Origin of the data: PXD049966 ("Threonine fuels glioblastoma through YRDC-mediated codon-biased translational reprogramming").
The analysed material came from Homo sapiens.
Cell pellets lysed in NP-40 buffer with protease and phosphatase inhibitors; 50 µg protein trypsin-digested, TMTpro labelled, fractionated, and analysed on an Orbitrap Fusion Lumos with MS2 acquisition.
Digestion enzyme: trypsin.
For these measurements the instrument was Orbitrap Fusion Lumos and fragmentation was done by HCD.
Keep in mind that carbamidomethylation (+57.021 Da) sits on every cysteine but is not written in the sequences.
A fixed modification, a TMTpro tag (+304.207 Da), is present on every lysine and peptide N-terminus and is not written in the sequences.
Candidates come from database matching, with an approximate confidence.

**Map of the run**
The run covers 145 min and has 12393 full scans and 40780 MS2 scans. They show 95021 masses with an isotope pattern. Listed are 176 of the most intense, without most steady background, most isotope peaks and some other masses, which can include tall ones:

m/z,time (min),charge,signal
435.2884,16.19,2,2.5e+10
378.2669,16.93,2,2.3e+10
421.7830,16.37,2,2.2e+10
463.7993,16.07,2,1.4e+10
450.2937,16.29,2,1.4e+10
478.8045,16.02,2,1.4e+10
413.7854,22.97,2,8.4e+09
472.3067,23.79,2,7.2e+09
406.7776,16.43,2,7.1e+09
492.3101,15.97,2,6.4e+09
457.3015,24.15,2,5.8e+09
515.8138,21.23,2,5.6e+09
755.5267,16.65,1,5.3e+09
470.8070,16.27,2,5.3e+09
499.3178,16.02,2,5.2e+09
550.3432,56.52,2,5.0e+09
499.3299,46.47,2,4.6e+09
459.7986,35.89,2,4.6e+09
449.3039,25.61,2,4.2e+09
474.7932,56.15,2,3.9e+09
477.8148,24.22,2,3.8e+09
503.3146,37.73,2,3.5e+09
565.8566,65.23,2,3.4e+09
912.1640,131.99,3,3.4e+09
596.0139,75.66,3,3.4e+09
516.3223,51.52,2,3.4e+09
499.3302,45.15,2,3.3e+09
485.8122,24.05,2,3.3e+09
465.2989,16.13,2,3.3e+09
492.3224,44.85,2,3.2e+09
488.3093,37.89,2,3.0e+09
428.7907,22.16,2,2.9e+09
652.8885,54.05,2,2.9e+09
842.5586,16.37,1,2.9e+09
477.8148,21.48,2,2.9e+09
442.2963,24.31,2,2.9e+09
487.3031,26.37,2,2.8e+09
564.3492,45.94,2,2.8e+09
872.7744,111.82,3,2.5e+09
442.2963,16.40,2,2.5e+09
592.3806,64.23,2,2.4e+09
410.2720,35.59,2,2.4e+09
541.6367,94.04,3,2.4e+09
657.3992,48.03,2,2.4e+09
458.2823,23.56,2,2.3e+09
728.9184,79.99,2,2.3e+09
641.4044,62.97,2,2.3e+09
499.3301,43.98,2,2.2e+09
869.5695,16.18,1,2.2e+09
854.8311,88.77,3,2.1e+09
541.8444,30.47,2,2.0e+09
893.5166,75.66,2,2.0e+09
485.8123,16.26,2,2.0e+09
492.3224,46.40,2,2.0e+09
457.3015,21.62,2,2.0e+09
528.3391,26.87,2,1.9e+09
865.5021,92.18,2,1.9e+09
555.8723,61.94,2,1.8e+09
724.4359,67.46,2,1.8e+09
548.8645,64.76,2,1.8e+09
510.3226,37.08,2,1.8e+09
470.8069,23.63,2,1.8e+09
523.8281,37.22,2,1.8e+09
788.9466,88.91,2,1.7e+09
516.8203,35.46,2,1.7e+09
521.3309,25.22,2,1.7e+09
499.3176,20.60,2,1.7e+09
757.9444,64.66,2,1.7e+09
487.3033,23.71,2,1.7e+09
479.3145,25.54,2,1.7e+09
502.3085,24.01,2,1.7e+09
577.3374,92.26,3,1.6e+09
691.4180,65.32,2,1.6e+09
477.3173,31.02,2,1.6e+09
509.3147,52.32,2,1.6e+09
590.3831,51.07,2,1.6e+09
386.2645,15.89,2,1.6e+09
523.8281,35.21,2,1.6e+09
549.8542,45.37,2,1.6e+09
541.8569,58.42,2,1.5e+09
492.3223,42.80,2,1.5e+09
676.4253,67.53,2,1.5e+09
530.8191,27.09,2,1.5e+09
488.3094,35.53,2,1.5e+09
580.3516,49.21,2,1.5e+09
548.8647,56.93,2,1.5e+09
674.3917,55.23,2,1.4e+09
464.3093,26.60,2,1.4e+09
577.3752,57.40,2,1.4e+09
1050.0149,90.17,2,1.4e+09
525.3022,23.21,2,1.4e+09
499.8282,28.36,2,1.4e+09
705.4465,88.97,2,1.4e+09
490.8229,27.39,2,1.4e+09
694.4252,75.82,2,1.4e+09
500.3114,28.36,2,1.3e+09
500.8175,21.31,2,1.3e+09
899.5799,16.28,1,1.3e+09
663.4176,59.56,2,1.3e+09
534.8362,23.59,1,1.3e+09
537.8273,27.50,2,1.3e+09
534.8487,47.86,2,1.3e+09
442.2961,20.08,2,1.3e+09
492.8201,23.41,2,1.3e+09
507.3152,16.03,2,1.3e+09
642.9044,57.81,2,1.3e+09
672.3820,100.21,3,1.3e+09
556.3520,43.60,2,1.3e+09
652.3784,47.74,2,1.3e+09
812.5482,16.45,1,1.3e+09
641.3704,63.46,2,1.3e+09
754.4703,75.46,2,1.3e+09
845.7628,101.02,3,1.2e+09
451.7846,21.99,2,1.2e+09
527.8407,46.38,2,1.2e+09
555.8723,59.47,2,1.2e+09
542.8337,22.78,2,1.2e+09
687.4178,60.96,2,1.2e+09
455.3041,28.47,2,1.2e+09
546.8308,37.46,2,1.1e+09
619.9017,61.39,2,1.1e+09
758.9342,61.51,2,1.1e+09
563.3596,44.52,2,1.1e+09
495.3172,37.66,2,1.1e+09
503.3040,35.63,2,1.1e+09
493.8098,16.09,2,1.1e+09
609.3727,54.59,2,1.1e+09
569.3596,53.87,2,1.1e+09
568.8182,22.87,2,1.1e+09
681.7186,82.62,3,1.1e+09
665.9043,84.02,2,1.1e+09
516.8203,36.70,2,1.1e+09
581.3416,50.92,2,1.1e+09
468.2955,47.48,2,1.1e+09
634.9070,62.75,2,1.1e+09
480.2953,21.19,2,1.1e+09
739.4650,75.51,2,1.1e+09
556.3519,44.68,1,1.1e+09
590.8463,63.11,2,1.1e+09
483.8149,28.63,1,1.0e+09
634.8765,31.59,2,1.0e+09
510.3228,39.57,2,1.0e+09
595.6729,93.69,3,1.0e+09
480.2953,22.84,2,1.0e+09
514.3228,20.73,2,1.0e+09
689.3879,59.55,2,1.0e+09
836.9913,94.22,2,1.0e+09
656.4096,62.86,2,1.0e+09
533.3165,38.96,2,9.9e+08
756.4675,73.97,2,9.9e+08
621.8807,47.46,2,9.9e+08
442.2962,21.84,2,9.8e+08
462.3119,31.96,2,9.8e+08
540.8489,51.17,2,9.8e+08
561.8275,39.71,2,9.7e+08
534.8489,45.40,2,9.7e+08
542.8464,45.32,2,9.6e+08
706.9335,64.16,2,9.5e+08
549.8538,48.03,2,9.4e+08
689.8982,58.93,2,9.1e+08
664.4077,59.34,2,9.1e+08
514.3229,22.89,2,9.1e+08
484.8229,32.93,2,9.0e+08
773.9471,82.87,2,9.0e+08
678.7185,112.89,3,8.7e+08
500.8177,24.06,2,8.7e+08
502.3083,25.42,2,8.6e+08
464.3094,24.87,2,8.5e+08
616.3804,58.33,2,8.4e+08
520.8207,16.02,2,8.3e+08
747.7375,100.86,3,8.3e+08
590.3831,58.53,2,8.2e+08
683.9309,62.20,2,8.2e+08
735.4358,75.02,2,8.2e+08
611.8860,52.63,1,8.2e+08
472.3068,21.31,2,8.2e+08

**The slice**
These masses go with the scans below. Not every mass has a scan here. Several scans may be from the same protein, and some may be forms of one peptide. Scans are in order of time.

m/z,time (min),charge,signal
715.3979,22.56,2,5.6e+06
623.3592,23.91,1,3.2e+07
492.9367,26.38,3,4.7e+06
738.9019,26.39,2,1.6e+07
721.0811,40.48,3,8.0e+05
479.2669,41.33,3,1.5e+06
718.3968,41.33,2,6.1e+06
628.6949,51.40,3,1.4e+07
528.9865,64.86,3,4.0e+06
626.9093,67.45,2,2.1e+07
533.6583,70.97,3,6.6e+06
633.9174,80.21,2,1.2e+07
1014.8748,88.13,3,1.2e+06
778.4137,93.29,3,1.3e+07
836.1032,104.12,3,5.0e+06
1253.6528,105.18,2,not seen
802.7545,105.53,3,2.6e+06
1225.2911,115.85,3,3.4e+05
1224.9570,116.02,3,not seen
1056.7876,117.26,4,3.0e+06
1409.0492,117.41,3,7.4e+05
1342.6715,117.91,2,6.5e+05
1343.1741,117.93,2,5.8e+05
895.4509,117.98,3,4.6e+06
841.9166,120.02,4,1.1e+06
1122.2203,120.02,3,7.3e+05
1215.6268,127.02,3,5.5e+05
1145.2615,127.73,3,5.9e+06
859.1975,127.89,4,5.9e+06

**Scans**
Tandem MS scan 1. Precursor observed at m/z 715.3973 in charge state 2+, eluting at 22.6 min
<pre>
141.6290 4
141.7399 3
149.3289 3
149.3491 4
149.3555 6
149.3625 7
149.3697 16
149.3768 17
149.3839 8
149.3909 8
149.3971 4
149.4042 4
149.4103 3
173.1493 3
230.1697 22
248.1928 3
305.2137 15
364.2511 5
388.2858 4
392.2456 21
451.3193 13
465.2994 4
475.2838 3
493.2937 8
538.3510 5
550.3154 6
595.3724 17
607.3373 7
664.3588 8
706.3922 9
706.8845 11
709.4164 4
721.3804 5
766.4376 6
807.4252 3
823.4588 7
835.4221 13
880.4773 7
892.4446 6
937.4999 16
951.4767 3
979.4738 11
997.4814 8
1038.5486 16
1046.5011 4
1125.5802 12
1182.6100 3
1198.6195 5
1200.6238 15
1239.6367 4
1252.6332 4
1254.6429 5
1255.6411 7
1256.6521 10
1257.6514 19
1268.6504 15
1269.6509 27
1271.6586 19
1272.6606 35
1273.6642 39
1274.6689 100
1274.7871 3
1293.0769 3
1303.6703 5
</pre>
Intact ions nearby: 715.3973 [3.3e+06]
Annotated peaks:
392.25 b1
595.37 y3
937.50 y8
1038.55 y9
305.21 cleaved tag
835.42 b7
451.32 y1
706.88 parent-NH3^2
979.47 b9
706.39 parent-H2O^2
664.36 b5
493.29 b2
823.46 y6
880.48 y7
607.34 b4
550.32 b3
892.44 b8
766.44 y5
721.38 b6
538.35 y2
364.25 a1
709.42 y4
465.30 a2
807.43 a7
475.28 b2-H2O
951.48 a9
Peptide: STGGGGNGSK
How sure: 99%
Not ruled out: none found
From: DnaJ homolog subfamily C member 2 (DNAJC2, Q99543)

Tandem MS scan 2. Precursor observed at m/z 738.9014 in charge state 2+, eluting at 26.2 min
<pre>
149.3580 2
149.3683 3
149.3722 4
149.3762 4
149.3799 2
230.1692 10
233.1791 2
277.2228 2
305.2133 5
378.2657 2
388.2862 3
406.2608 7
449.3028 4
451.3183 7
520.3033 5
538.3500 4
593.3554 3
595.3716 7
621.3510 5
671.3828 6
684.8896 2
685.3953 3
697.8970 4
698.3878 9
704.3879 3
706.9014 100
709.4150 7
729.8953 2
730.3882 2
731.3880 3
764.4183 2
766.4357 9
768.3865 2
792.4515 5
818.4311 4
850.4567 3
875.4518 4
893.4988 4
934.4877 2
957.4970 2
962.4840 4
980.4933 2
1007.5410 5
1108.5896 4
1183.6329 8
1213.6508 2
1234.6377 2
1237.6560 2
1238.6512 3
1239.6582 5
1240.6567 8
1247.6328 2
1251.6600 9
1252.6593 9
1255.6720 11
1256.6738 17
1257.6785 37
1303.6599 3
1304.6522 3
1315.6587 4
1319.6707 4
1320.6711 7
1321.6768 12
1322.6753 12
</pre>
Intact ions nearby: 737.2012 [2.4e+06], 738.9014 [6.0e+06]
Annotated peaks:
706.90 parent-CH4SO^2
595.37 y3
406.26 b1
709.42 y4
451.32 y1
792.45 y5-CH4SO
520.30 b2
305.21 cleaved tag
621.35 b3
1007.54 y7-CH4SO
962.48 b7-CH4SO
875.45 b6-CH4SO
893.50 y6-CH4SO
538.35 y2
818.43 b5-CH4SO
593.36 a3
704.39 b4-CH4SO
730.39 parent-NH3^2
378.27 a1
729.90 parent-H2O^2
768.39 b4
957.50 y6
Peptide: TNTM(+15.99)NGSK
How sure: 90%
Not ruled out: none found
From: Protein enabled homolog (ENAH, Q8N8S7)

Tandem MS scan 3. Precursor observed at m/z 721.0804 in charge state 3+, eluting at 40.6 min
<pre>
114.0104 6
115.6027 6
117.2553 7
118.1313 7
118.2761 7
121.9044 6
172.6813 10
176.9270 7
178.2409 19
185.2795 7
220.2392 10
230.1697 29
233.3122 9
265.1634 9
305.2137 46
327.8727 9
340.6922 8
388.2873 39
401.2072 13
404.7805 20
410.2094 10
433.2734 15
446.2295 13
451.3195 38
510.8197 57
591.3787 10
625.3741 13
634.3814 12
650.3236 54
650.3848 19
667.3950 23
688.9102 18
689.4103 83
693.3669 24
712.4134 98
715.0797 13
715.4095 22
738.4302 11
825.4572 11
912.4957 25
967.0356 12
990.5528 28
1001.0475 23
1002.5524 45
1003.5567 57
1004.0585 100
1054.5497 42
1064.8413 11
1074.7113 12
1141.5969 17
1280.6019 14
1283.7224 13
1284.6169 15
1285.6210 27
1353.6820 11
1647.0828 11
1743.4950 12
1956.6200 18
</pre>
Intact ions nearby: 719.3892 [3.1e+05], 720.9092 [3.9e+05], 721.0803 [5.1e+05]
Annotated peaks:
510.82 b4^2
305.21 cleaved tag
451.32 y1
912.50 y6
667.40 y3
715.41 parent-NH3^3
404.78 b2^2
1141.60 y8
625.37 b6^2
715.08 parent-H2O^3
1353.68 y10
825.46 y5
738.43 y4
Peptide: KAPDTQSSASEK
How sure: 99%
Not ruled out: none found
From: rRNA-processing protein UTP23 homolog (UTP23, Q9BRU9)

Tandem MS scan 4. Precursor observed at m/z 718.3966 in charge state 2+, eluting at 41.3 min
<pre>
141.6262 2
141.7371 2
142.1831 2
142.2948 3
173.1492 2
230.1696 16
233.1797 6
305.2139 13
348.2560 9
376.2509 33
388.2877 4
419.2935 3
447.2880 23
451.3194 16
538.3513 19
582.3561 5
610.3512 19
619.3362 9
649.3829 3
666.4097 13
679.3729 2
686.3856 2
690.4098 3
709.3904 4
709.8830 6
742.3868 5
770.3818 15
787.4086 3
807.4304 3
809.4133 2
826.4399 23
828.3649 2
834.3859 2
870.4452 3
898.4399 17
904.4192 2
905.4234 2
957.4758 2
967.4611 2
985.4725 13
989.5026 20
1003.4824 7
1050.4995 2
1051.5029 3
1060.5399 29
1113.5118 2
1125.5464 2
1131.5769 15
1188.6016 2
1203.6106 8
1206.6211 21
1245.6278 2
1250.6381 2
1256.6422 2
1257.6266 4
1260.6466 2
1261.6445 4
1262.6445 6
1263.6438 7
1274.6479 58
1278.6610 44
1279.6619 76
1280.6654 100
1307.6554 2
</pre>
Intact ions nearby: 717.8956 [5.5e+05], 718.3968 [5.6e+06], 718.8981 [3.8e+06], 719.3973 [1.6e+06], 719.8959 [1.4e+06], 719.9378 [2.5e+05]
Annotated peaks:
376.25 b1
1060.54 y6
447.29 b2
826.44 y4
989.50 y5
610.35 b3
538.35 y2
898.44 b5
451.32 y1
770.38 b4
985.47 b6
666.41 y3
305.21 cleaved tag
348.26 a1
709.88 parent-NH3^2
582.36 a3
742.39 a4
709.39 parent-H2O^2
870.45 a5
649.38 y3-NH3
419.29 a2
957.48 a6
809.41 y4-NH3
967.46 b6-H2O
Peptide: AAYCQSK
How sure: 99%
Not ruled out: none found
From: Retinol dehydrogenase 13 (RDH13, Q8NBN7)

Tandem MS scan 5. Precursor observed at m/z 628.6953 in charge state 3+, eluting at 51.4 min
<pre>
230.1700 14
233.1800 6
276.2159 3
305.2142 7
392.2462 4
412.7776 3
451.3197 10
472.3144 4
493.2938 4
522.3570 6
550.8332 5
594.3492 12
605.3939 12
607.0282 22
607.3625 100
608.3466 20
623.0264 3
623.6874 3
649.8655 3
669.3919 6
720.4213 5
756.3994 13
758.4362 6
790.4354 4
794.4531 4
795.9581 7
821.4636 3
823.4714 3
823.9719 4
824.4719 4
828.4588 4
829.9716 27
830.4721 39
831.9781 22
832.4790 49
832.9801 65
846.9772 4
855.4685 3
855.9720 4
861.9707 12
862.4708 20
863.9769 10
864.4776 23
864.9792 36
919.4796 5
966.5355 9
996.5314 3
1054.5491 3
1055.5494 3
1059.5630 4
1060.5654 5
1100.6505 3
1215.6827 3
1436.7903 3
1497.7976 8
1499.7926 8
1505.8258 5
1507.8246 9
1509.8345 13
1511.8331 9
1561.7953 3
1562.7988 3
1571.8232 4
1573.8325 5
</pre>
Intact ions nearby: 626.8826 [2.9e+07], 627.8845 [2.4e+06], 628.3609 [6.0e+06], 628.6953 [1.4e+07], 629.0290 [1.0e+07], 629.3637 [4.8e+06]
Annotated peaks:
607.36 parent-CH4SO^3
608.35 b5^2
605.39 y3-CH4SO
451.32 y1
305.21 cleaved tag
522.36 y2
669.39 y3
550.83 b4^2
720.42 y4-CH4SO
392.25 b1
1215.68 b5
1100.65 b4
412.78 b2^2
996.53 y6-CH4SO
Peptide: SKFEDM(+15.99)AK
How sure: 90%
Not ruled out: none found
From: High mobility group protein B2 (HMGB2, P26583)

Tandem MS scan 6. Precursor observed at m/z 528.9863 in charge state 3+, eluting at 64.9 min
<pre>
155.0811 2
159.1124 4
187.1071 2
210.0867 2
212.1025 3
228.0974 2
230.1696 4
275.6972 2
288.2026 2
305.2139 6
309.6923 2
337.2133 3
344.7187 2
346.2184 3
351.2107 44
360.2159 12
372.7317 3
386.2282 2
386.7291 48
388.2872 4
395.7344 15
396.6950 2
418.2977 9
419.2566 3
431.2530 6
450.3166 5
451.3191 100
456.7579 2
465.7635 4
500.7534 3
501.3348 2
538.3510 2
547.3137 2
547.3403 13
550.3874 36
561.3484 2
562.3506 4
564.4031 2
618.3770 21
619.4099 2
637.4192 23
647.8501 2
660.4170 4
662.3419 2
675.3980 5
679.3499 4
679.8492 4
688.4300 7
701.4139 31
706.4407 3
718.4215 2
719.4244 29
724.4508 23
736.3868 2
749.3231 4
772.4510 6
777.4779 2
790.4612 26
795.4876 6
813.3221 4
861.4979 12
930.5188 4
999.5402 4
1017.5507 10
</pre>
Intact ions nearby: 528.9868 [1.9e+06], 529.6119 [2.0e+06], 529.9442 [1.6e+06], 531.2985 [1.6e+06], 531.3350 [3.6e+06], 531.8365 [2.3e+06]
Annotated peaks:
451.32 y1
550.39 y2
701.41 b4-H2O
719.42 b4
790.46 b5
724.45 y4
637.42 y3
618.38 b3
547.34 b2
861.50 b6
1017.55 b8-H2O
418.30 b1
795.49 y5
772.45 b5-H2O
305.21 cleaved tag
930.52 b7-H2O
159.11 internal SV-CO
706.44 y4-H2O
275.70 y2^2
777.48 y5-H2O
619.41 y3-H2O
187.11 internal SV
Peptide: LEATAASSVK
How sure: 99%
Not ruled out: none found
From: Anillin (ANLN, Q9NQW6)

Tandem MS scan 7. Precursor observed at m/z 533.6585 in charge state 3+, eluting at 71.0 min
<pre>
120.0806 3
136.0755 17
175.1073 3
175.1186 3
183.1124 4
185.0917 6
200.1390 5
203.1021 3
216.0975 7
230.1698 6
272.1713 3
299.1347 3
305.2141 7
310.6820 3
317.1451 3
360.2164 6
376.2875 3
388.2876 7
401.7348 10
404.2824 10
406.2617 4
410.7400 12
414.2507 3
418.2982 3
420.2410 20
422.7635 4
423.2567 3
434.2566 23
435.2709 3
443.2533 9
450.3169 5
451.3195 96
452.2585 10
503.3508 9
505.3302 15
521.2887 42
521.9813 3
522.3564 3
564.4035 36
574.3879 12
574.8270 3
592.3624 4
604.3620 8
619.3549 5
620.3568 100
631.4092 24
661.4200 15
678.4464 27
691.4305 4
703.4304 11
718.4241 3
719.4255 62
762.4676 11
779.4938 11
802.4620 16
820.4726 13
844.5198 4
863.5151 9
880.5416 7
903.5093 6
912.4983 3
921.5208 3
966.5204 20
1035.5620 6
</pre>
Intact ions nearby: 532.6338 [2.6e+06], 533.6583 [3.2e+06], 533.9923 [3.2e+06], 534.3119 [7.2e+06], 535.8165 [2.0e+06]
Annotated peaks:
620.36 b3
451.32 y1
719.43 b4
521.29 b2
564.40 y2
678.45 y3
802.46 b5-H2O
661.42 y3-NH3
820.47 b5
762.47 y4-NH3
779.49 y4
863.52 y5-NH3
305.21 cleaved tag
216.10 internal TN
880.54 y5
1035.56 b7
185.09 internal TT-H2O
903.51 b6-H2O
691.43 a4
592.36 a3
406.26 b1
921.52 b6
203.10 internal TT
299.13 internal TTN-H2O
175.11 internal TT-CO
317.15 internal TTN
Peptide: TDVVTTNLK
How sure: 99%
Not ruled out: none found
From: Vesicle-associated membrane protein-associated protein A (VAPA, Q9P0L0) (or a close relative)

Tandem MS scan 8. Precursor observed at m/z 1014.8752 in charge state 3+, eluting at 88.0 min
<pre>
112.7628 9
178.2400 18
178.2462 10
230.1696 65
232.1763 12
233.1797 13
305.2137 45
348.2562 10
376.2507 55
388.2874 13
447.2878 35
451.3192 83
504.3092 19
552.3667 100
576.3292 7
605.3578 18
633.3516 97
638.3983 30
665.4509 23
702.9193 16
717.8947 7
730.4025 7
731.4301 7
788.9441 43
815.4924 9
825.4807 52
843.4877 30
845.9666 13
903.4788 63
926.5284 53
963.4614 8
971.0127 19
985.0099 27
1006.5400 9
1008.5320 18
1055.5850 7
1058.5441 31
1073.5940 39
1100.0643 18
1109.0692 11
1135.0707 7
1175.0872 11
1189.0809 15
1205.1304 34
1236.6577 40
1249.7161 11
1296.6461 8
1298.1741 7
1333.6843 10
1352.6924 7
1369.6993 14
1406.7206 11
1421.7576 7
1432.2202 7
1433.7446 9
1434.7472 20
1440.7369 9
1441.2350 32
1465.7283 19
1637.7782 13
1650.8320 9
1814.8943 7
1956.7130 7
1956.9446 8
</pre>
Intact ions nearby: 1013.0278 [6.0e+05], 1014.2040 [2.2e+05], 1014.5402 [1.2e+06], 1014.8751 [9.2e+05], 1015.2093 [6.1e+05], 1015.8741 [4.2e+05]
Annotated peaks:
552.37 y2
633.35 b4
451.32 y1
903.48 b12^2
376.25 b1
926.53 y5
825.48 y4
305.21 cleaved tag
788.94 b10^2
1236.66 y7
1073.59 y6
447.29 b2
1205.13 y15^2
1058.54 b14^2
638.40 b7^2
843.49 b6
985.01 b13^2
665.45 y3
1465.73 y9
504.31 b3
1008.53 parent-H2O^3
605.36 a4
1100.06 y13^2
702.92 b8^2
1189.08 b16^2
1637.78 y11
845.97 b11^2
1109.07 b15^2
348.26 a1
1333.68 y18^2
815.49 a6
730.40 b5
731.43 b9^2
1298.17 y17^2
1055.59 y6-H2O
Peptide: AAGEPIKEGDNDYFTCITK selected as M+1
How sure: 99%
Not ruled out: none found
From: DnaJ homolog subfamily C member 2 (DNAJC2, Q99543)

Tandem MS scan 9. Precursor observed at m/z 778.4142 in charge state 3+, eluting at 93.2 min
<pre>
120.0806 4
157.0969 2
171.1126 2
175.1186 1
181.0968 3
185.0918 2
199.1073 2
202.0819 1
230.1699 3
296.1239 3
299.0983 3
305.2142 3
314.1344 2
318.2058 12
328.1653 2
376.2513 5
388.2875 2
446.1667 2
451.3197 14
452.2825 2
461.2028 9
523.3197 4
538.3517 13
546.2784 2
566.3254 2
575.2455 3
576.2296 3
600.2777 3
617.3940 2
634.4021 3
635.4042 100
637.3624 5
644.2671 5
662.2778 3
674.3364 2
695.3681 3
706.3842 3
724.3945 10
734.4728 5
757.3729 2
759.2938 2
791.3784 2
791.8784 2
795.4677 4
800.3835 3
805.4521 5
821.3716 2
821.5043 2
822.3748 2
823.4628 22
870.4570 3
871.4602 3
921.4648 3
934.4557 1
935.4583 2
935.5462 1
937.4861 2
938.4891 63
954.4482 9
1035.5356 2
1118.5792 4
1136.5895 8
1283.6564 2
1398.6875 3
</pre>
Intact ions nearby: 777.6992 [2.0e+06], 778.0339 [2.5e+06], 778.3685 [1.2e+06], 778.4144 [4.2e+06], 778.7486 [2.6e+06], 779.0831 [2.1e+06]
Annotated peaks:
635.40 y3
938.49 b6
823.46 b5
451.32 y1
538.35 y2
318.21 y3^2
724.39 b4
461.20 internal DPTF
1136.59 b8
376.25 b1
637.36 b3
805.45 b5-H2O
734.47 y4
120.08 F immonium
1118.58 b8-H2O
523.32 b2
795.47 a5
181.10 internal PT-H2O
1398.69 b10
296.12 internal DPT-H2O
662.28 internal PTFDNS
706.38 b4-H2O
305.21 cleaved tag
921.46 b6-NH3
575.25 internal PTFDN
617.39 y3-H2O
1283.66 b9
199.11 internal PT
185.09 internal PS
314.13 internal DPT
821.50 y5
171.11 internal PT-CO
1035.54 b7
157.10 internal PS-CO
935.55 y6
202.08 internal NS
Peptide: AFNSVDPTFDNSVPSK
How sure: 99%
Not ruled out: none found
From: DnaJ homolog subfamily C member 2 (DNAJC2, Q99543)

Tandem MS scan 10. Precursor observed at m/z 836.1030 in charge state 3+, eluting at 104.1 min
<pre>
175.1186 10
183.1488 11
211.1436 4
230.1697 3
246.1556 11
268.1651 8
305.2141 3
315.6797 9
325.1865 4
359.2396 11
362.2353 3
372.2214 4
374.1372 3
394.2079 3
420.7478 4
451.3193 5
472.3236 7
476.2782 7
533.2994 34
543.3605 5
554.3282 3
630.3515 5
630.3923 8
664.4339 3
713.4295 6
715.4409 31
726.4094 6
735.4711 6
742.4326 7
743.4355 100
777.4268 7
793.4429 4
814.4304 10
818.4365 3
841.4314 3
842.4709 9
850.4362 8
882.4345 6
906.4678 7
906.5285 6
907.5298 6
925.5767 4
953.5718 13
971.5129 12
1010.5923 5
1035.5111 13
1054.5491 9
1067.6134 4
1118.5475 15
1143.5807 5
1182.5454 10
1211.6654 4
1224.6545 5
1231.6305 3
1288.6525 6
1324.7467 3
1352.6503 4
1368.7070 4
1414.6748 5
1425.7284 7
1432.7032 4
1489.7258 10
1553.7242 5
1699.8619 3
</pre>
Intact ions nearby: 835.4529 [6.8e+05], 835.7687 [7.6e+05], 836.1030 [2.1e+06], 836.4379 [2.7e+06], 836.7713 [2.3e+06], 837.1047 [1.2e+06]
Annotated peaks:
743.44 b5
533.30 b3
715.44 a5
1118.55 y10-CH4SO
953.57 b7
1035.51 y9
971.51 y9-CH4SO
183.15 internal PL-CO
246.16 y2
359.24 y3
1489.73 y15-CH4SO
175.12 y1
1182.55 y10
842.47 y8-CH4SO
268.17 internal GPL
850.44 y17-CH4SO^2
630.39 y6
472.32 y4
906.47 y8
476.28 b2
777.43 y7
713.43 y7-CH4SO
1288.65 y12-CH4SO
726.41 b5-NH3
882.43 y17^2
543.36 y5
630.35 b4
1553.72 y15
1010.59 b8
325.19 internal PLGG
211.14 internal PL
1211.67 b11
1432.70 y14-CH4SO
1067.61 b9
925.58 a7
1352.65 y12
1231.63 y11-CH4SO
305.21 cleaved tag
362.24 b1
1324.75 b12
1699.86 y17-CH4SO
Peptide: GNGPLPLGGSGLM(+15.99)EEM(+15.99)SALLAR
How sure: 99%
Not ruled out: none found
From: Protein enabled homolog (ENAH, Q8N8S7)

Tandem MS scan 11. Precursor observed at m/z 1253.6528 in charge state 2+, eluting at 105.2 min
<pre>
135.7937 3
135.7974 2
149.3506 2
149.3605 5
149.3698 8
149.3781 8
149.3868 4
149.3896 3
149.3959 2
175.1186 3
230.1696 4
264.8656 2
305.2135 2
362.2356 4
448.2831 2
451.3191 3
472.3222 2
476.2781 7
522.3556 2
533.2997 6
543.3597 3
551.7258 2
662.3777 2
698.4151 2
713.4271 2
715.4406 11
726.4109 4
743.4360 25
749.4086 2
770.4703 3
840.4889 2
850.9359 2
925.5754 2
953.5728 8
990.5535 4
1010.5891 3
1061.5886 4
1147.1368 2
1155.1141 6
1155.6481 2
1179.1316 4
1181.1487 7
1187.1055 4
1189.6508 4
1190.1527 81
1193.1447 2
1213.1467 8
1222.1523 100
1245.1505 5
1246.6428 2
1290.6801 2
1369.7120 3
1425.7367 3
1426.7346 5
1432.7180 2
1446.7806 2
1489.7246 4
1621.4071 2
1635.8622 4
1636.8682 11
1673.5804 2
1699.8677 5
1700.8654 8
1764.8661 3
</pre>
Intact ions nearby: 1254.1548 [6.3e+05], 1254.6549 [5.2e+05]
Same neutral mass as scan 10, in a different charge state. Recurring here: scan 10's b2, b3, b5, b7, b8, y1, y4 and y5.
Annotated peaks:
743.44 b5
715.44 a5
953.57 b7
1700.87 y17-CH4SO iso1
476.28 b2
533.30 b3
1699.87 y17-CH4SO
362.24 b1
1489.72 y15-CH4SO
726.41 b5-NH3
175.12 y1
543.36 y5
1010.59 b8
448.28 a2
472.32 y4
925.58 a7
713.43 y7-CH4SO
840.49 b6
305.21 cleaved tag
Peptide: GNGPLPLGGSGLM(+15.99)EEM(+15.99)SALLAR
How sure: 90%
Not ruled out: none found
From: Protein enabled homolog (ENAH, Q8N8S7)

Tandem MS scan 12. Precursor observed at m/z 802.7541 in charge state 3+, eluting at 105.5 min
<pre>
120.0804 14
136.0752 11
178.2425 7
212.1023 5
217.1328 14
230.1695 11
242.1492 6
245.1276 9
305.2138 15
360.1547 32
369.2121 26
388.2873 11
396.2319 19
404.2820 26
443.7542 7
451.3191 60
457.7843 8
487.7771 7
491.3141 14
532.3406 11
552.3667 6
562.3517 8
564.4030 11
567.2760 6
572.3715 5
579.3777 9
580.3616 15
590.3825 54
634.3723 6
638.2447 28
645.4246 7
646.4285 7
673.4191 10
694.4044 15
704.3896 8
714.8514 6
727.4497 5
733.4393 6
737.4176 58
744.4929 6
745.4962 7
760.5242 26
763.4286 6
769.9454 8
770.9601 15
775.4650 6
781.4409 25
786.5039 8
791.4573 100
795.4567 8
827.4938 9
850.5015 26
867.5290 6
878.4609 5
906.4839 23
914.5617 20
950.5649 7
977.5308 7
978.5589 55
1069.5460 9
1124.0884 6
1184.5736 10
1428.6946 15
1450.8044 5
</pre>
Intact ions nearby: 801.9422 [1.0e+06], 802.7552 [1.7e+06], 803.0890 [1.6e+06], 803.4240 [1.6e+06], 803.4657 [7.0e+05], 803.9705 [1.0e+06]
Annotated peaks:
791.46 y4
451.32 y1
737.42 b4
978.56 b6
590.38 b3
360.15 internal PFD
638.24 internal PFDYD
850.50 b5
404.28 b1
906.48 y5
914.56 b6-CH4SO
396.23 y4^2
305.21 cleaved tag
694.40 y3
1428.69 y9
580.36 y2
217.13 internal PF-CO
491.31 b2
120.08 F immonium
136.08 Y immonium
673.42 b4-CH4SO
1184.57 y7
1069.55 y6
245.13 internal PF
562.35 y2-H2O
786.50 b5-CH4SO
950.56 a6
714.85 y9^2
242.15 internal LQ
572.37 b3-H2O
212.10 internal PN
Peptide: VSVM(+15.99)LQPFDYDPNEK
How sure: 99%
Not ruled out: none found
From: Vesicle-associated membrane protein-associated protein A (VAPA, Q9P0L0) (or a close relative)

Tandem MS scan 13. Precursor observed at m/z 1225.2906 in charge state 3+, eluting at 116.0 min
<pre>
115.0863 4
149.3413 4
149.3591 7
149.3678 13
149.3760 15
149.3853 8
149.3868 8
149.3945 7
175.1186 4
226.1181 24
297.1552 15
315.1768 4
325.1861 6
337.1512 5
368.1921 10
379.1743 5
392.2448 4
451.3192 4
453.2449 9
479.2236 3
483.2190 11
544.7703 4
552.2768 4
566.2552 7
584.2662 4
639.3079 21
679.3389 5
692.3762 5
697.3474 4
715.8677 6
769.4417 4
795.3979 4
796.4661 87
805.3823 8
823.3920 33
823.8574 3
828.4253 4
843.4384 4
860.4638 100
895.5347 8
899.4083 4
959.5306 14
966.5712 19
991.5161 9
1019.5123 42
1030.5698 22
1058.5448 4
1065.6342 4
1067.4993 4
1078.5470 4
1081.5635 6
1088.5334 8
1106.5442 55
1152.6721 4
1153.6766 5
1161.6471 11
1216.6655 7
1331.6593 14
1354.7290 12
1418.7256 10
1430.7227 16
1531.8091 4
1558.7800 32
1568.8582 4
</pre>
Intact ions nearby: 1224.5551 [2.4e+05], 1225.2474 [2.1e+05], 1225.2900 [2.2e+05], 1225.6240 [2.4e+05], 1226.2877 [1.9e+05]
Annotated peaks:
860.46 y8
796.47 y8-CH4SO
1106.54 b8
1019.51 b7
823.39 b5
1558.78 b12
226.12 internal PQ
1030.57 y10
639.31 b3
966.57 y10-CH4SO
1430.72 b11
297.16 internal PQA
1331.66 b10
959.53 y9
1354.73 y14-CH4SO
483.22 internal PQAAD
1418.73 y14
368.19 internal PQAA
991.52 a7
453.24 internal PQVQ
895.53 y9-CH4SO
1088.53 b8-H2O
805.38 b5-H2O
1216.67 y12
325.19 internal PQV
379.17 y3
692.38 y6
1153.68 y12-CH4SO iso1
1152.67 y12-CH4SO
1531.81 y15
315.18 y3-CH4SO
1568.86 y16-CH4SO
795.40 a5
1065.63 y11-CH4SO
392.24 b1
1078.55 a8
175.12 y1
584.27 internal PQAADT
552.28 b2
843.44 y8-NH3
Peptide: SCSPSPVSPQVQPQAADTISDSVAVPASLLGM(+15.99)R selected as M+1
How sure: 99%
Not ruled out: none found
From: Anillin (ANLN, Q9NQW6)

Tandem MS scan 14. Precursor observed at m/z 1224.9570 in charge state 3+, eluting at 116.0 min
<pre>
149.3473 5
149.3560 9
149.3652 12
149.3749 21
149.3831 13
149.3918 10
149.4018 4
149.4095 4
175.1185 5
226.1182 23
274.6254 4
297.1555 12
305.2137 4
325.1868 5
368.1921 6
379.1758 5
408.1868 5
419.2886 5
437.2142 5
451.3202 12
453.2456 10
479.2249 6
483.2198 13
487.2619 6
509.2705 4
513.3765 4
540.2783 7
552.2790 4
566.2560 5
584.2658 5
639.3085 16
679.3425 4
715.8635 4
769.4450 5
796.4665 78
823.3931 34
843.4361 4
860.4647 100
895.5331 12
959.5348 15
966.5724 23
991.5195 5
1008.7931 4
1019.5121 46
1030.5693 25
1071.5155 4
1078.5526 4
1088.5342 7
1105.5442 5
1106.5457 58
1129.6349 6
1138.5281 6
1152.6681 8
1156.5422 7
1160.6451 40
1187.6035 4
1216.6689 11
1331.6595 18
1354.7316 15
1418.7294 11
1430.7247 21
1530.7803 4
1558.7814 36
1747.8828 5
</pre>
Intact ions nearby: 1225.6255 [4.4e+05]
Annotated peaks:
860.46 y8
796.47 y8-CH4SO
1106.55 b8
1019.51 b7
1558.78 b12
823.39 b5
1030.57 y10
226.12 internal PQ
966.57 y10-CH4SO
1430.72 b11
1331.66 b10
639.31 b3
1354.73 y14-CH4SO
959.53 y9
483.22 internal PQAAD
895.53 y9-CH4SO
297.16 internal PQA
1418.73 y14
1216.67 y12
453.25 internal PQVQ
1152.67 y12-CH4SO
1088.53 b8-H2O
368.19 internal PQAA
1129.63 y11
325.19 internal PQV
379.18 y3
584.27 internal PQAADT
1747.88 y17
175.12 y1
991.52 a7
1530.78 a12
843.44 y8-NH3
1078.55 a8
552.28 b2
305.21 cleaved tag
509.27 internal PVSPQ
Peptide: SCSPSPVSPQVQPQAADTISDSVAVPASLLGM(+15.99)R
How sure: 99%
Not ruled out: none found
From: Anillin (ANLN, Q9NQW6)

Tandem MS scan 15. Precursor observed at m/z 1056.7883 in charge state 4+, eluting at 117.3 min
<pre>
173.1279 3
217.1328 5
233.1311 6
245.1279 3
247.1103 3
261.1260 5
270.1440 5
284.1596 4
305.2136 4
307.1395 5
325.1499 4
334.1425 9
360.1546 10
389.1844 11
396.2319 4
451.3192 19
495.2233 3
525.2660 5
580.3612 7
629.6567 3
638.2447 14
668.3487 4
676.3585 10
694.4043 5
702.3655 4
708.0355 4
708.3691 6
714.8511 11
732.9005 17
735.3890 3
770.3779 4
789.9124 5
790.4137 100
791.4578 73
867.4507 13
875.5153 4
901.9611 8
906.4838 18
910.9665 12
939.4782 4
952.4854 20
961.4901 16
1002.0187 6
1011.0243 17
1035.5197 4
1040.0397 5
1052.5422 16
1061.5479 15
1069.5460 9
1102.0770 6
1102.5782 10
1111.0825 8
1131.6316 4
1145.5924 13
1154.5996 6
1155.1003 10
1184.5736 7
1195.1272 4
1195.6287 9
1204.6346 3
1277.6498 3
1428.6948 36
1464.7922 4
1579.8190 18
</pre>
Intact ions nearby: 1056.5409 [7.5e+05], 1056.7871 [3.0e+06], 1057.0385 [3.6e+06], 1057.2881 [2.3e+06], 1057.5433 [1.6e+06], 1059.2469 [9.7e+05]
Annotated peaks:
790.41 b11^2
791.46 y4
1428.69 y9
952.49 b15-H2O^2
451.32 y1
1579.82 b11
906.48 y5
1011.02 b16^2
732.90 b10^2
961.49 b15^2
1061.55 b17^2
638.24 internal PFDYD
1145.59 b19-H2O^2
867.45 b13^2
910.97 b14^2
714.85 y9^2
389.18 internal M(+15.99)LQ
1102.58 b18-NH3^2
360.15 internal PFD
1155.10 b19^2 iso1
676.36 b9^2
334.14 internal SVM(+15.99)
1069.55 y6
1195.63 b20-NH3^2
1111.08 b18^2
901.96 b14-H2O^2
1184.57 y7
580.36 y2
1154.60 b19^2
1002.02 b16-H2O^2
1102.08 b18-H2O^2
233.13 internal M(+15.99)L-CO
694.40 y3
217.13 internal PF-CO
261.13 internal M(+15.99)L
305.21 cleaved tag
1195.13 b20-H2O^2
396.23 y4^2
1464.79 b10
247.11 internal VM(+15.99)
245.13 internal PF
1277.65 b21^2
Peptide: YCVRPNSGIIDPGSTVTVSVM(+15.99)LQPFDYDPNEK selected as M+1
How sure: 99%
Not ruled out: none found
From: Vesicle-associated membrane protein-associated protein A (VAPA, Q9P0L0)

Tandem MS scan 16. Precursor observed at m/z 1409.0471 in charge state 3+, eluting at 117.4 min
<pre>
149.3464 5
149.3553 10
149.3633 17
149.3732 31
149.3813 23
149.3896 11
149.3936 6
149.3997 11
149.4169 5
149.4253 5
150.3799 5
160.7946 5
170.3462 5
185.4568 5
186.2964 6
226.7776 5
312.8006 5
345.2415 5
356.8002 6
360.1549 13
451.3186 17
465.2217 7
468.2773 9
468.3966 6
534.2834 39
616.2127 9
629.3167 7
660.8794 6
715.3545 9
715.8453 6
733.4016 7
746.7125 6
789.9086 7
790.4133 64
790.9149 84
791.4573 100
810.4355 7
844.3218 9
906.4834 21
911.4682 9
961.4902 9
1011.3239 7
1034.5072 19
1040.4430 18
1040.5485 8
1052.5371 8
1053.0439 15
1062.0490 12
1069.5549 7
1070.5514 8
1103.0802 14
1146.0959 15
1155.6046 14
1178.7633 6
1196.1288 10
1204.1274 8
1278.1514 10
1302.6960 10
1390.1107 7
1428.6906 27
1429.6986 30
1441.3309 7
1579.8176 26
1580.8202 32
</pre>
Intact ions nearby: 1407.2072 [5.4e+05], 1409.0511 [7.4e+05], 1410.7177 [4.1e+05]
Annotated peaks:
791.46 y4
790.91 b11^2 iso1
790.41 b11^2
1580.82 b11 iso1
1429.70 y9 iso1
1428.69 y9
1579.82 b11
906.48 y5
451.32 y1
1053.04 b17-NH3^2
360.15 internal PFD
961.49 b15^2
468.28 b1
1204.13 b20^2
1070.55 y6 iso1
1069.55 y6
Peptide: YCVRPNSGIIDPGSTVTVSVM(+15.99)LQPFDYDPNEK selected as M+2
How sure: 85%
Not ruled out: none found
From: Vesicle-associated membrane protein-associated protein A (VAPA, Q9P0L0)

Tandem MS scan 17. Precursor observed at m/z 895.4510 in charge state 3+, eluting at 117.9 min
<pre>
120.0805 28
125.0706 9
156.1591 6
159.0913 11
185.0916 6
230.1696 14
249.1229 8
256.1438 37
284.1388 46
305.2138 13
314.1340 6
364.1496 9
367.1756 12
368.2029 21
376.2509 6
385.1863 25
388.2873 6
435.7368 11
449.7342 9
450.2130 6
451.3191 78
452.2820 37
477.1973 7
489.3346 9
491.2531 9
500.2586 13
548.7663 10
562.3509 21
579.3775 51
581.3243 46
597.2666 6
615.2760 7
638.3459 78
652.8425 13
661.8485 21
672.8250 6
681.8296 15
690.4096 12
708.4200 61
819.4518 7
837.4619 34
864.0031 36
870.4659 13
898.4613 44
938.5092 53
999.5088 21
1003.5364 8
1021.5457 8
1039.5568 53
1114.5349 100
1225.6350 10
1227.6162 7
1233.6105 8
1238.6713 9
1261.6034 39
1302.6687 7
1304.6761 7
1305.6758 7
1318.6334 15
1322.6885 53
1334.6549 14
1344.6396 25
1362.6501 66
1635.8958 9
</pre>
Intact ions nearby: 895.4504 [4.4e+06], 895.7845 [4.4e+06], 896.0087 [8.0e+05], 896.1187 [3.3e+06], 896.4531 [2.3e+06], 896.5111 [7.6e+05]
Annotated peaks:
1114.53 b7
451.32 y1
638.35 b3
1362.65 b9
708.42 y3
1039.56 y6
938.51 y5
1322.69 y8
579.38 y2
284.14 internal PW
581.32 b2
898.46 b5
1261.60 b8
256.14 internal PW-CO
452.28 b1
837.46 y4
120.08 F immonium
1344.64 b9-H2O
385.19 internal TPW
661.85 y8^2
562.35 y2-NH3
999.51 b6
1334.65 a9
870.47 a5
305.21 cleaved tag
652.84 y8-H2O^2
690.41 y3-H2O
367.18 internal TPW-H2O
159.09 W immonium
1225.64 y7
364.15 internal TDF
1233.61 a8
249.12 internal FT
1021.55 y6-H2O
819.45 y4-H2O
1305.68 y8-H2O iso1
1304.68 y8-H2O
477.20 internal PYTD
615.28 internal PWTTE
Peptide: FEGPYTDFTPWTTEEQK
How sure: 99%
Not ruled out: none found
From: DnaJ homolog subfamily C member 2 (DNAJC2, Q99543)

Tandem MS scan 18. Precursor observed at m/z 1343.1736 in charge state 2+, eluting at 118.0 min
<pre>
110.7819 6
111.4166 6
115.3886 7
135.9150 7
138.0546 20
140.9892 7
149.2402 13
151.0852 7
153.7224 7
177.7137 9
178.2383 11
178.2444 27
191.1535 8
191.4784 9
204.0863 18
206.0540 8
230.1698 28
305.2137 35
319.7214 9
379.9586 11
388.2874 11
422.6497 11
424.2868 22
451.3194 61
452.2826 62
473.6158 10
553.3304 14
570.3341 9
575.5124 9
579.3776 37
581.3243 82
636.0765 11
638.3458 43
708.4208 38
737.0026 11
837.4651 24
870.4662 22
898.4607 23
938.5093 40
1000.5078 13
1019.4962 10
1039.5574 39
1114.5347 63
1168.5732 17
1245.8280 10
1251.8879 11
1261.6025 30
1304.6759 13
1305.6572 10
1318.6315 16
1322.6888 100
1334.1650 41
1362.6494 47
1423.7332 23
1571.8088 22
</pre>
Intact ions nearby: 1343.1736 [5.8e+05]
Annotated peaks:
1322.69 y8
581.32 b2
1114.53 b7
452.28 b1
451.32 y1
1362.65 b9
638.35 b3
1334.17 parent-NH3^2
938.51 y5
1039.56 y6
708.42 y3
579.38 y2
305.21 cleaved tag
1261.60 b8
837.47 y4
898.46 b5
1423.73 y9
424.29 a1
870.47 a5
553.33 a2
1304.68 y8-H2O
1305.66 y8-NH3
Peptide: FEGPYTDFTPWTTEEQK selected as M+1
How sure: 99%
Not ruled out: none found
From: DnaJ homolog subfamily C member 2 (DNAJC2, Q99543)

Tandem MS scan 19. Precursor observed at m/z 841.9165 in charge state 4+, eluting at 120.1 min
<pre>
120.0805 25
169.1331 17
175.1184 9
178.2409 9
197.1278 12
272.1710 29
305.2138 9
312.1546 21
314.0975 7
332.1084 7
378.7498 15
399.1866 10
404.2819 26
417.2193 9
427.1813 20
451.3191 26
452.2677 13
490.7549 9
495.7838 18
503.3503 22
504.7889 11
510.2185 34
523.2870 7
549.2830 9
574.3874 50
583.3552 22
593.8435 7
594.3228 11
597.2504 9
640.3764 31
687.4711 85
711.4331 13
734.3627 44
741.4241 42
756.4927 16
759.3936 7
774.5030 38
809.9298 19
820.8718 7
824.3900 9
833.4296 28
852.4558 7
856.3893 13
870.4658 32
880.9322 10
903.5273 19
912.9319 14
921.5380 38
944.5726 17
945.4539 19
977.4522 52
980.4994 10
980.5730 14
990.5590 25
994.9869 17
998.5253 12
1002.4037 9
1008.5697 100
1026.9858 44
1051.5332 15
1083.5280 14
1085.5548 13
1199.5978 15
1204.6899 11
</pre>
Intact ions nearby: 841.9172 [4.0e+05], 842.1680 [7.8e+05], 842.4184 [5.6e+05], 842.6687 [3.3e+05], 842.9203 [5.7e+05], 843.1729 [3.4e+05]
Annotated peaks:
977.45 b15^2
1026.99 b16^2
734.36 b4
741.42 y7
870.47 y8
640.38 y6
272.17 y2
833.43 b5
120.08 F immonium
583.36 y5
1199.60 y11
1051.53 b7
1083.53 b17^2
912.93 b14^2
856.39 b13^2
1085.55 y10
998.53 y9
980.50 b6
549.28 b2
175.12 y1
305.21 cleaved tag
820.87 b12^2
852.46 y8-H2O
Peptide: EDANVFASAM(+15.99)M(+15.99)HALEVLNSQETGPTLPR
How sure: 99%
Not ruled out: none found
From: Protein enabled homolog (ENAH, Q8N8S7)

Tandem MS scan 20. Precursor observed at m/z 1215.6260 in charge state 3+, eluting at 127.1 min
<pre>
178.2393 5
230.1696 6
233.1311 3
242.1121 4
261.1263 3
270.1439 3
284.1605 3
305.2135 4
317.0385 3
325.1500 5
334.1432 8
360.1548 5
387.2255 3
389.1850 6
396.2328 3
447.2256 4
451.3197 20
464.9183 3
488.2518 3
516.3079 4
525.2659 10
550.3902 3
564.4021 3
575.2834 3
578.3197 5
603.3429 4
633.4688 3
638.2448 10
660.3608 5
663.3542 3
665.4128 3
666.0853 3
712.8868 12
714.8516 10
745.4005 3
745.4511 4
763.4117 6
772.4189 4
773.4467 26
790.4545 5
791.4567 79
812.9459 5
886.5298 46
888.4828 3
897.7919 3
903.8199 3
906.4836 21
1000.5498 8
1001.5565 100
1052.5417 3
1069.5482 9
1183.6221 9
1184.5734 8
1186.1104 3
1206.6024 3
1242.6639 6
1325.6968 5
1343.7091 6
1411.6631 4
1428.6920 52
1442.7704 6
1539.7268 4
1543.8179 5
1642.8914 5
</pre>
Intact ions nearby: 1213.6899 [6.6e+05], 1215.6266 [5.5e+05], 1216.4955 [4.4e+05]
Relative to scan 12, the neutral mass is about 1238.62 Da heavier. Shared peaks include that scan's y1, y4, y4^2, y5, y6, y7, y9 and y9^2. Shifted by that mass: scan 12's b1 to 1642.89 (b14 here).
Annotated peaks:
1001.56 b7
791.46 y4
1428.69 y9
886.53 b6
773.45 b5
906.48 y5
451.32 y1
638.24 internal PFDYD
714.85 y9^2
1069.55 y6
334.14 internal SVM(+15.99)
1184.57 y7
1343.71 b11
1442.77 b12
389.19 internal M(+15.99)LQ
1242.66 b10
1543.82 b13
360.15 internal PFD
660.36 b4
1642.89 b14
1325.70 b11-H2O
1539.73 y10-NH3
447.23 internal SVM(+15.99)L
745.45 a5
305.21 cleaved tag
1411.66 y9-NH3
603.34 b3
516.31 b2
242.11 internal PGS
261.13 internal M(+15.99)L
387.23 y4-H2O^2
488.25 internal VM(+15.99)LQ
396.23 y4^2
233.13 internal M(+15.99)L-CO
Peptide: PNSGIIDPGSTVTVSVM(+15.99)LQPFDYDPNEK
How sure: 99%
Not ruled out: none found
From: Vesicle-associated membrane protein-associated protein A (VAPA, Q9P0L0)

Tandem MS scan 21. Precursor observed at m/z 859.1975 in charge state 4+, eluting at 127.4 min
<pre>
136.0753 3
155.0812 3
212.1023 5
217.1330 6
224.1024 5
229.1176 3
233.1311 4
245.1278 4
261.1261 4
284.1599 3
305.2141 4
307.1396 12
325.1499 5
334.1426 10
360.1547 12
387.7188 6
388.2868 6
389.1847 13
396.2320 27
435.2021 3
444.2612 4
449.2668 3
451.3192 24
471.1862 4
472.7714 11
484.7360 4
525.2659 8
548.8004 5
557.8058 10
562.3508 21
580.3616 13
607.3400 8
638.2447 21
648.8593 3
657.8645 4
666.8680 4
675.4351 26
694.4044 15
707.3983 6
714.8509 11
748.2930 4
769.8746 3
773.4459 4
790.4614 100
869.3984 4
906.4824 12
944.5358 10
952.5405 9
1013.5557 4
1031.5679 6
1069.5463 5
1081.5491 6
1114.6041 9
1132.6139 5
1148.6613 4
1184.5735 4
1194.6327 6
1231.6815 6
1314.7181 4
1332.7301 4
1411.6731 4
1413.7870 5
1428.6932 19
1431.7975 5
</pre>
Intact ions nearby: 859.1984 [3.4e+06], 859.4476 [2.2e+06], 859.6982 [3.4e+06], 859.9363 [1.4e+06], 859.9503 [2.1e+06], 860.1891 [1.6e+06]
Relative to scan 20, this peptide measures about 211.10 Da lighter. Recurring here: that scan's y1, y4^2, y5, y6, y7, y9 and y9^2. Shifted by that mass: scan 20's b4 to 449.27 (b2 here), b5 to 562.35 (b3 here), b6 to 675.44 (b4 here), b7 to 790.46 (b5 here), b10 to 1031.57 (b8 here).
Annotated peaks:
790.46 b5
396.23 y4^2
675.44 b4
451.32 y1
638.24 internal PFDYD
562.35 b3
1428.69 y9
694.40 y3
389.18 internal M(+15.99)LQ
580.36 y2
906.48 y5
360.15 internal PFD
714.85 y9^2
334.14 internal SVM(+15.99)
944.54 b7
1114.60 b9-H2O
387.72 y4-NH3^2
1031.57 b8
1231.68 b10
217.13 internal PF-CO
1069.55 y6
1431.80 b12
212.10 internal PN
1413.79 b12-H2O
1132.61 b9
1184.57 y7
1411.67 y9-NH3
261.13 internal M(+15.99)L
1314.72 b11-H2O
245.13 internal PF
305.21 cleaved tag
1013.56 b8-H2O
773.45 y4-H2O
233.13 internal M(+15.99)L-CO
1332.73 b11
155.08 internal PG
136.08 Y immonium
449.27 b2
229.12 internal ID
769.87 y10-H2O^2
Peptide: SGIIDPGSTVTVSVM(+15.99)LQPFDYDPNEK
How sure: 99%
Not ruled out: none found
From: Vesicle-associated membrane protein-associated protein A (VAPA, Q9P0L0)

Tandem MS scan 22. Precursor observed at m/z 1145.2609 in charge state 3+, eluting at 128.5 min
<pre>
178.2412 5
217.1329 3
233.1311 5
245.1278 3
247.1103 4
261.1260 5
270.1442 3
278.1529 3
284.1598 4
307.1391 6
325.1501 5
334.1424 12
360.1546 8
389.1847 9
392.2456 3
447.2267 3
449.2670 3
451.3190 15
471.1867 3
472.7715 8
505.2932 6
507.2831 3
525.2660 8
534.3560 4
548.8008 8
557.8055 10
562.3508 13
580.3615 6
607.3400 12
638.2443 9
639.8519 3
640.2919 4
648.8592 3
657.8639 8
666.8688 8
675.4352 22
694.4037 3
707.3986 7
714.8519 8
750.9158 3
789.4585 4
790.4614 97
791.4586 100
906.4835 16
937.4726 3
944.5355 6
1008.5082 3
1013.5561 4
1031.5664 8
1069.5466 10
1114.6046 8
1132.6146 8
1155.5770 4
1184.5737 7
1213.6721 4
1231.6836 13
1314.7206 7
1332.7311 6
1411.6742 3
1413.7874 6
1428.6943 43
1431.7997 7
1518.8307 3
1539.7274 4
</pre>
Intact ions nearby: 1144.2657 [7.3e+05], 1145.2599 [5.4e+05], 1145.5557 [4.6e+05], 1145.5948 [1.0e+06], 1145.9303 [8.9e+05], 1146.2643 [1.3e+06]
Same neutral mass as scan 21, at another charge. Recurring here: scan 21's y1, y2, y3, y5, y6, y7, y9 and y9^2.
Annotated peaks:
791.46 y4
790.46 b5
1428.69 y9
675.44 b4
906.48 y5
451.32 y1
562.35 b3
1231.68 b10
334.14 internal SVM(+15.99)
1069.55 y6
389.18 internal M(+15.99)LQ
638.24 internal PFDYD
1114.60 b9-H2O
714.85 y9^2
360.15 internal PFD
1132.61 b9
1031.57 b8
1431.80 b12
1184.57 y7
1314.72 b11-H2O
944.54 b7
1332.73 b11
1413.79 b12-H2O
580.36 y2
261.13 internal M(+15.99)L
233.13 internal M(+15.99)L-CO
1013.56 b8-H2O
534.36 a3
1213.67 b10-H2O
247.11 internal VM(+15.99)
1539.73 y10-NH3
1518.83 b13
217.13 internal PF-CO
392.25 b1
245.13 internal PF
1411.67 y9-NH3
694.40 y3
447.23 internal SVM(+15.99)L
449.27 b2
Peptide: SGIIDPGSTVTVSVM(+15.99)LQPFDYDPNEK
How sure: 99%
Not ruled out: none found
From: Vesicle-associated membrane protein-associated protein A (VAPA, Q9P0L0)

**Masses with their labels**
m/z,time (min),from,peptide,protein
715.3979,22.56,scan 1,STGGGGNGSK,DNAJC2
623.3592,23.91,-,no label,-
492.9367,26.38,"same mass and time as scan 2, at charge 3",TNTM(+15.99)NGSK,ENAH
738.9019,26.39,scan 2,TNTM(+15.99)NGSK,ENAH
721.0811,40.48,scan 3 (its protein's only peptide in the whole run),KAPDTQSSASEK,UTP23 (rests on one peptide)
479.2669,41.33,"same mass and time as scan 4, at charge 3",AAYCQSK,RDH13
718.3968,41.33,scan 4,AAYCQSK,RDH13
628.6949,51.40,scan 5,SKFEDM(+15.99)AK,HMGB2
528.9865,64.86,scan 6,LEATAASSVK,ANLN
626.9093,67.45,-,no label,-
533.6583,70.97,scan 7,TDVVTTNLK,VAPA (or a close relative)
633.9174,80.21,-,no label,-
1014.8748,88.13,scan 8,AAGEPIKEGDNDYFTCITK selected as M+1,DNAJC2
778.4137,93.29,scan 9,AFNSVDPTFDNSVPSK,DNAJC2
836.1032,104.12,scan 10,GNGPLPLGGSGLM(+15.99)EEM(+15.99)SALLAR,ENAH
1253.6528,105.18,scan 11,GNGPLPLGGSGLM(+15.99)EEM(+15.99)SALLAR,ENAH
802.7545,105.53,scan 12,VSVM(+15.99)LQPFDYDPNEK,VAPA (or a close relative)
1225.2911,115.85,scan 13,SCSPSPVSPQVQPQAADTISDSVAVPASLLGM(+15.99)R selected as M+1,ANLN
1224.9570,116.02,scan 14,SCSPSPVSPQVQPQAADTISDSVAVPASLLGM(+15.99)R,ANLN
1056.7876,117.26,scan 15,YCVRPNSGIIDPGSTVTVSVM(+15.99)LQPFDYDPNEK selected as M+1,VAPA
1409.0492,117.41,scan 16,YCVRPNSGIIDPGSTVTVSVM(+15.99)LQPFDYDPNEK selected as M+2,VAPA
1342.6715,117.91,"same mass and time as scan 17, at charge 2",FEGPYTDFTPWTTEEQK,DNAJC2
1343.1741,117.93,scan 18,FEGPYTDFTPWTTEEQK selected as M+1,DNAJC2
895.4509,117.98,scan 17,FEGPYTDFTPWTTEEQK,DNAJC2
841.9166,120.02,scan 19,EDANVFASAM(+15.99)M(+15.99)HALEVLNSQETGPTLPR,ENAH
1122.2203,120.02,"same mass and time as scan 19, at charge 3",EDANVFASAM(+15.99)M(+15.99)HALEVLNSQETGPTLPR,ENAH
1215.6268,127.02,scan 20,PNSGIIDPGSTVTVSVM(+15.99)LQPFDYDPNEK,VAPA
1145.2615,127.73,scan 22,SGIIDPGSTVTVSVM(+15.99)LQPFDYDPNEK,VAPA
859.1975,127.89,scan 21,SGIIDPGSTVTVSVM(+15.99)LQPFDYDPNEK,VAPA

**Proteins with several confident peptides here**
- Scans 1, 8, 9, 17 and 18: 4 peptides of DnaJ homolog subfamily C member 2 (DNAJC2, Q99543). These scans cover residues 125-143, 156-171, 443-452 and 544-560 of its 621 residues.
- Scans 2, 10, 11 and 19: 3 peptides of Protein enabled homolog (ENAH, Q8N8S7). These scans cover residues 95-122, 433-454 and 500-507 of its 591 residues.
- Scans 6, 13 and 14: 2 peptides of Anillin (ANLN, Q9NQW6). These scans cover residues 95-127 and 134-143 of its 1124 residues.
- Scans 7, 12, 15, 16, 20, 21 and 22: 5 peptides of Vesicle-associated membrane protein-associated protein A (VAPA, Q9P0L0). These scans cover residues 30-38 and 59-90 of its 249 residues. 2 of the peptides could also come from a close relative.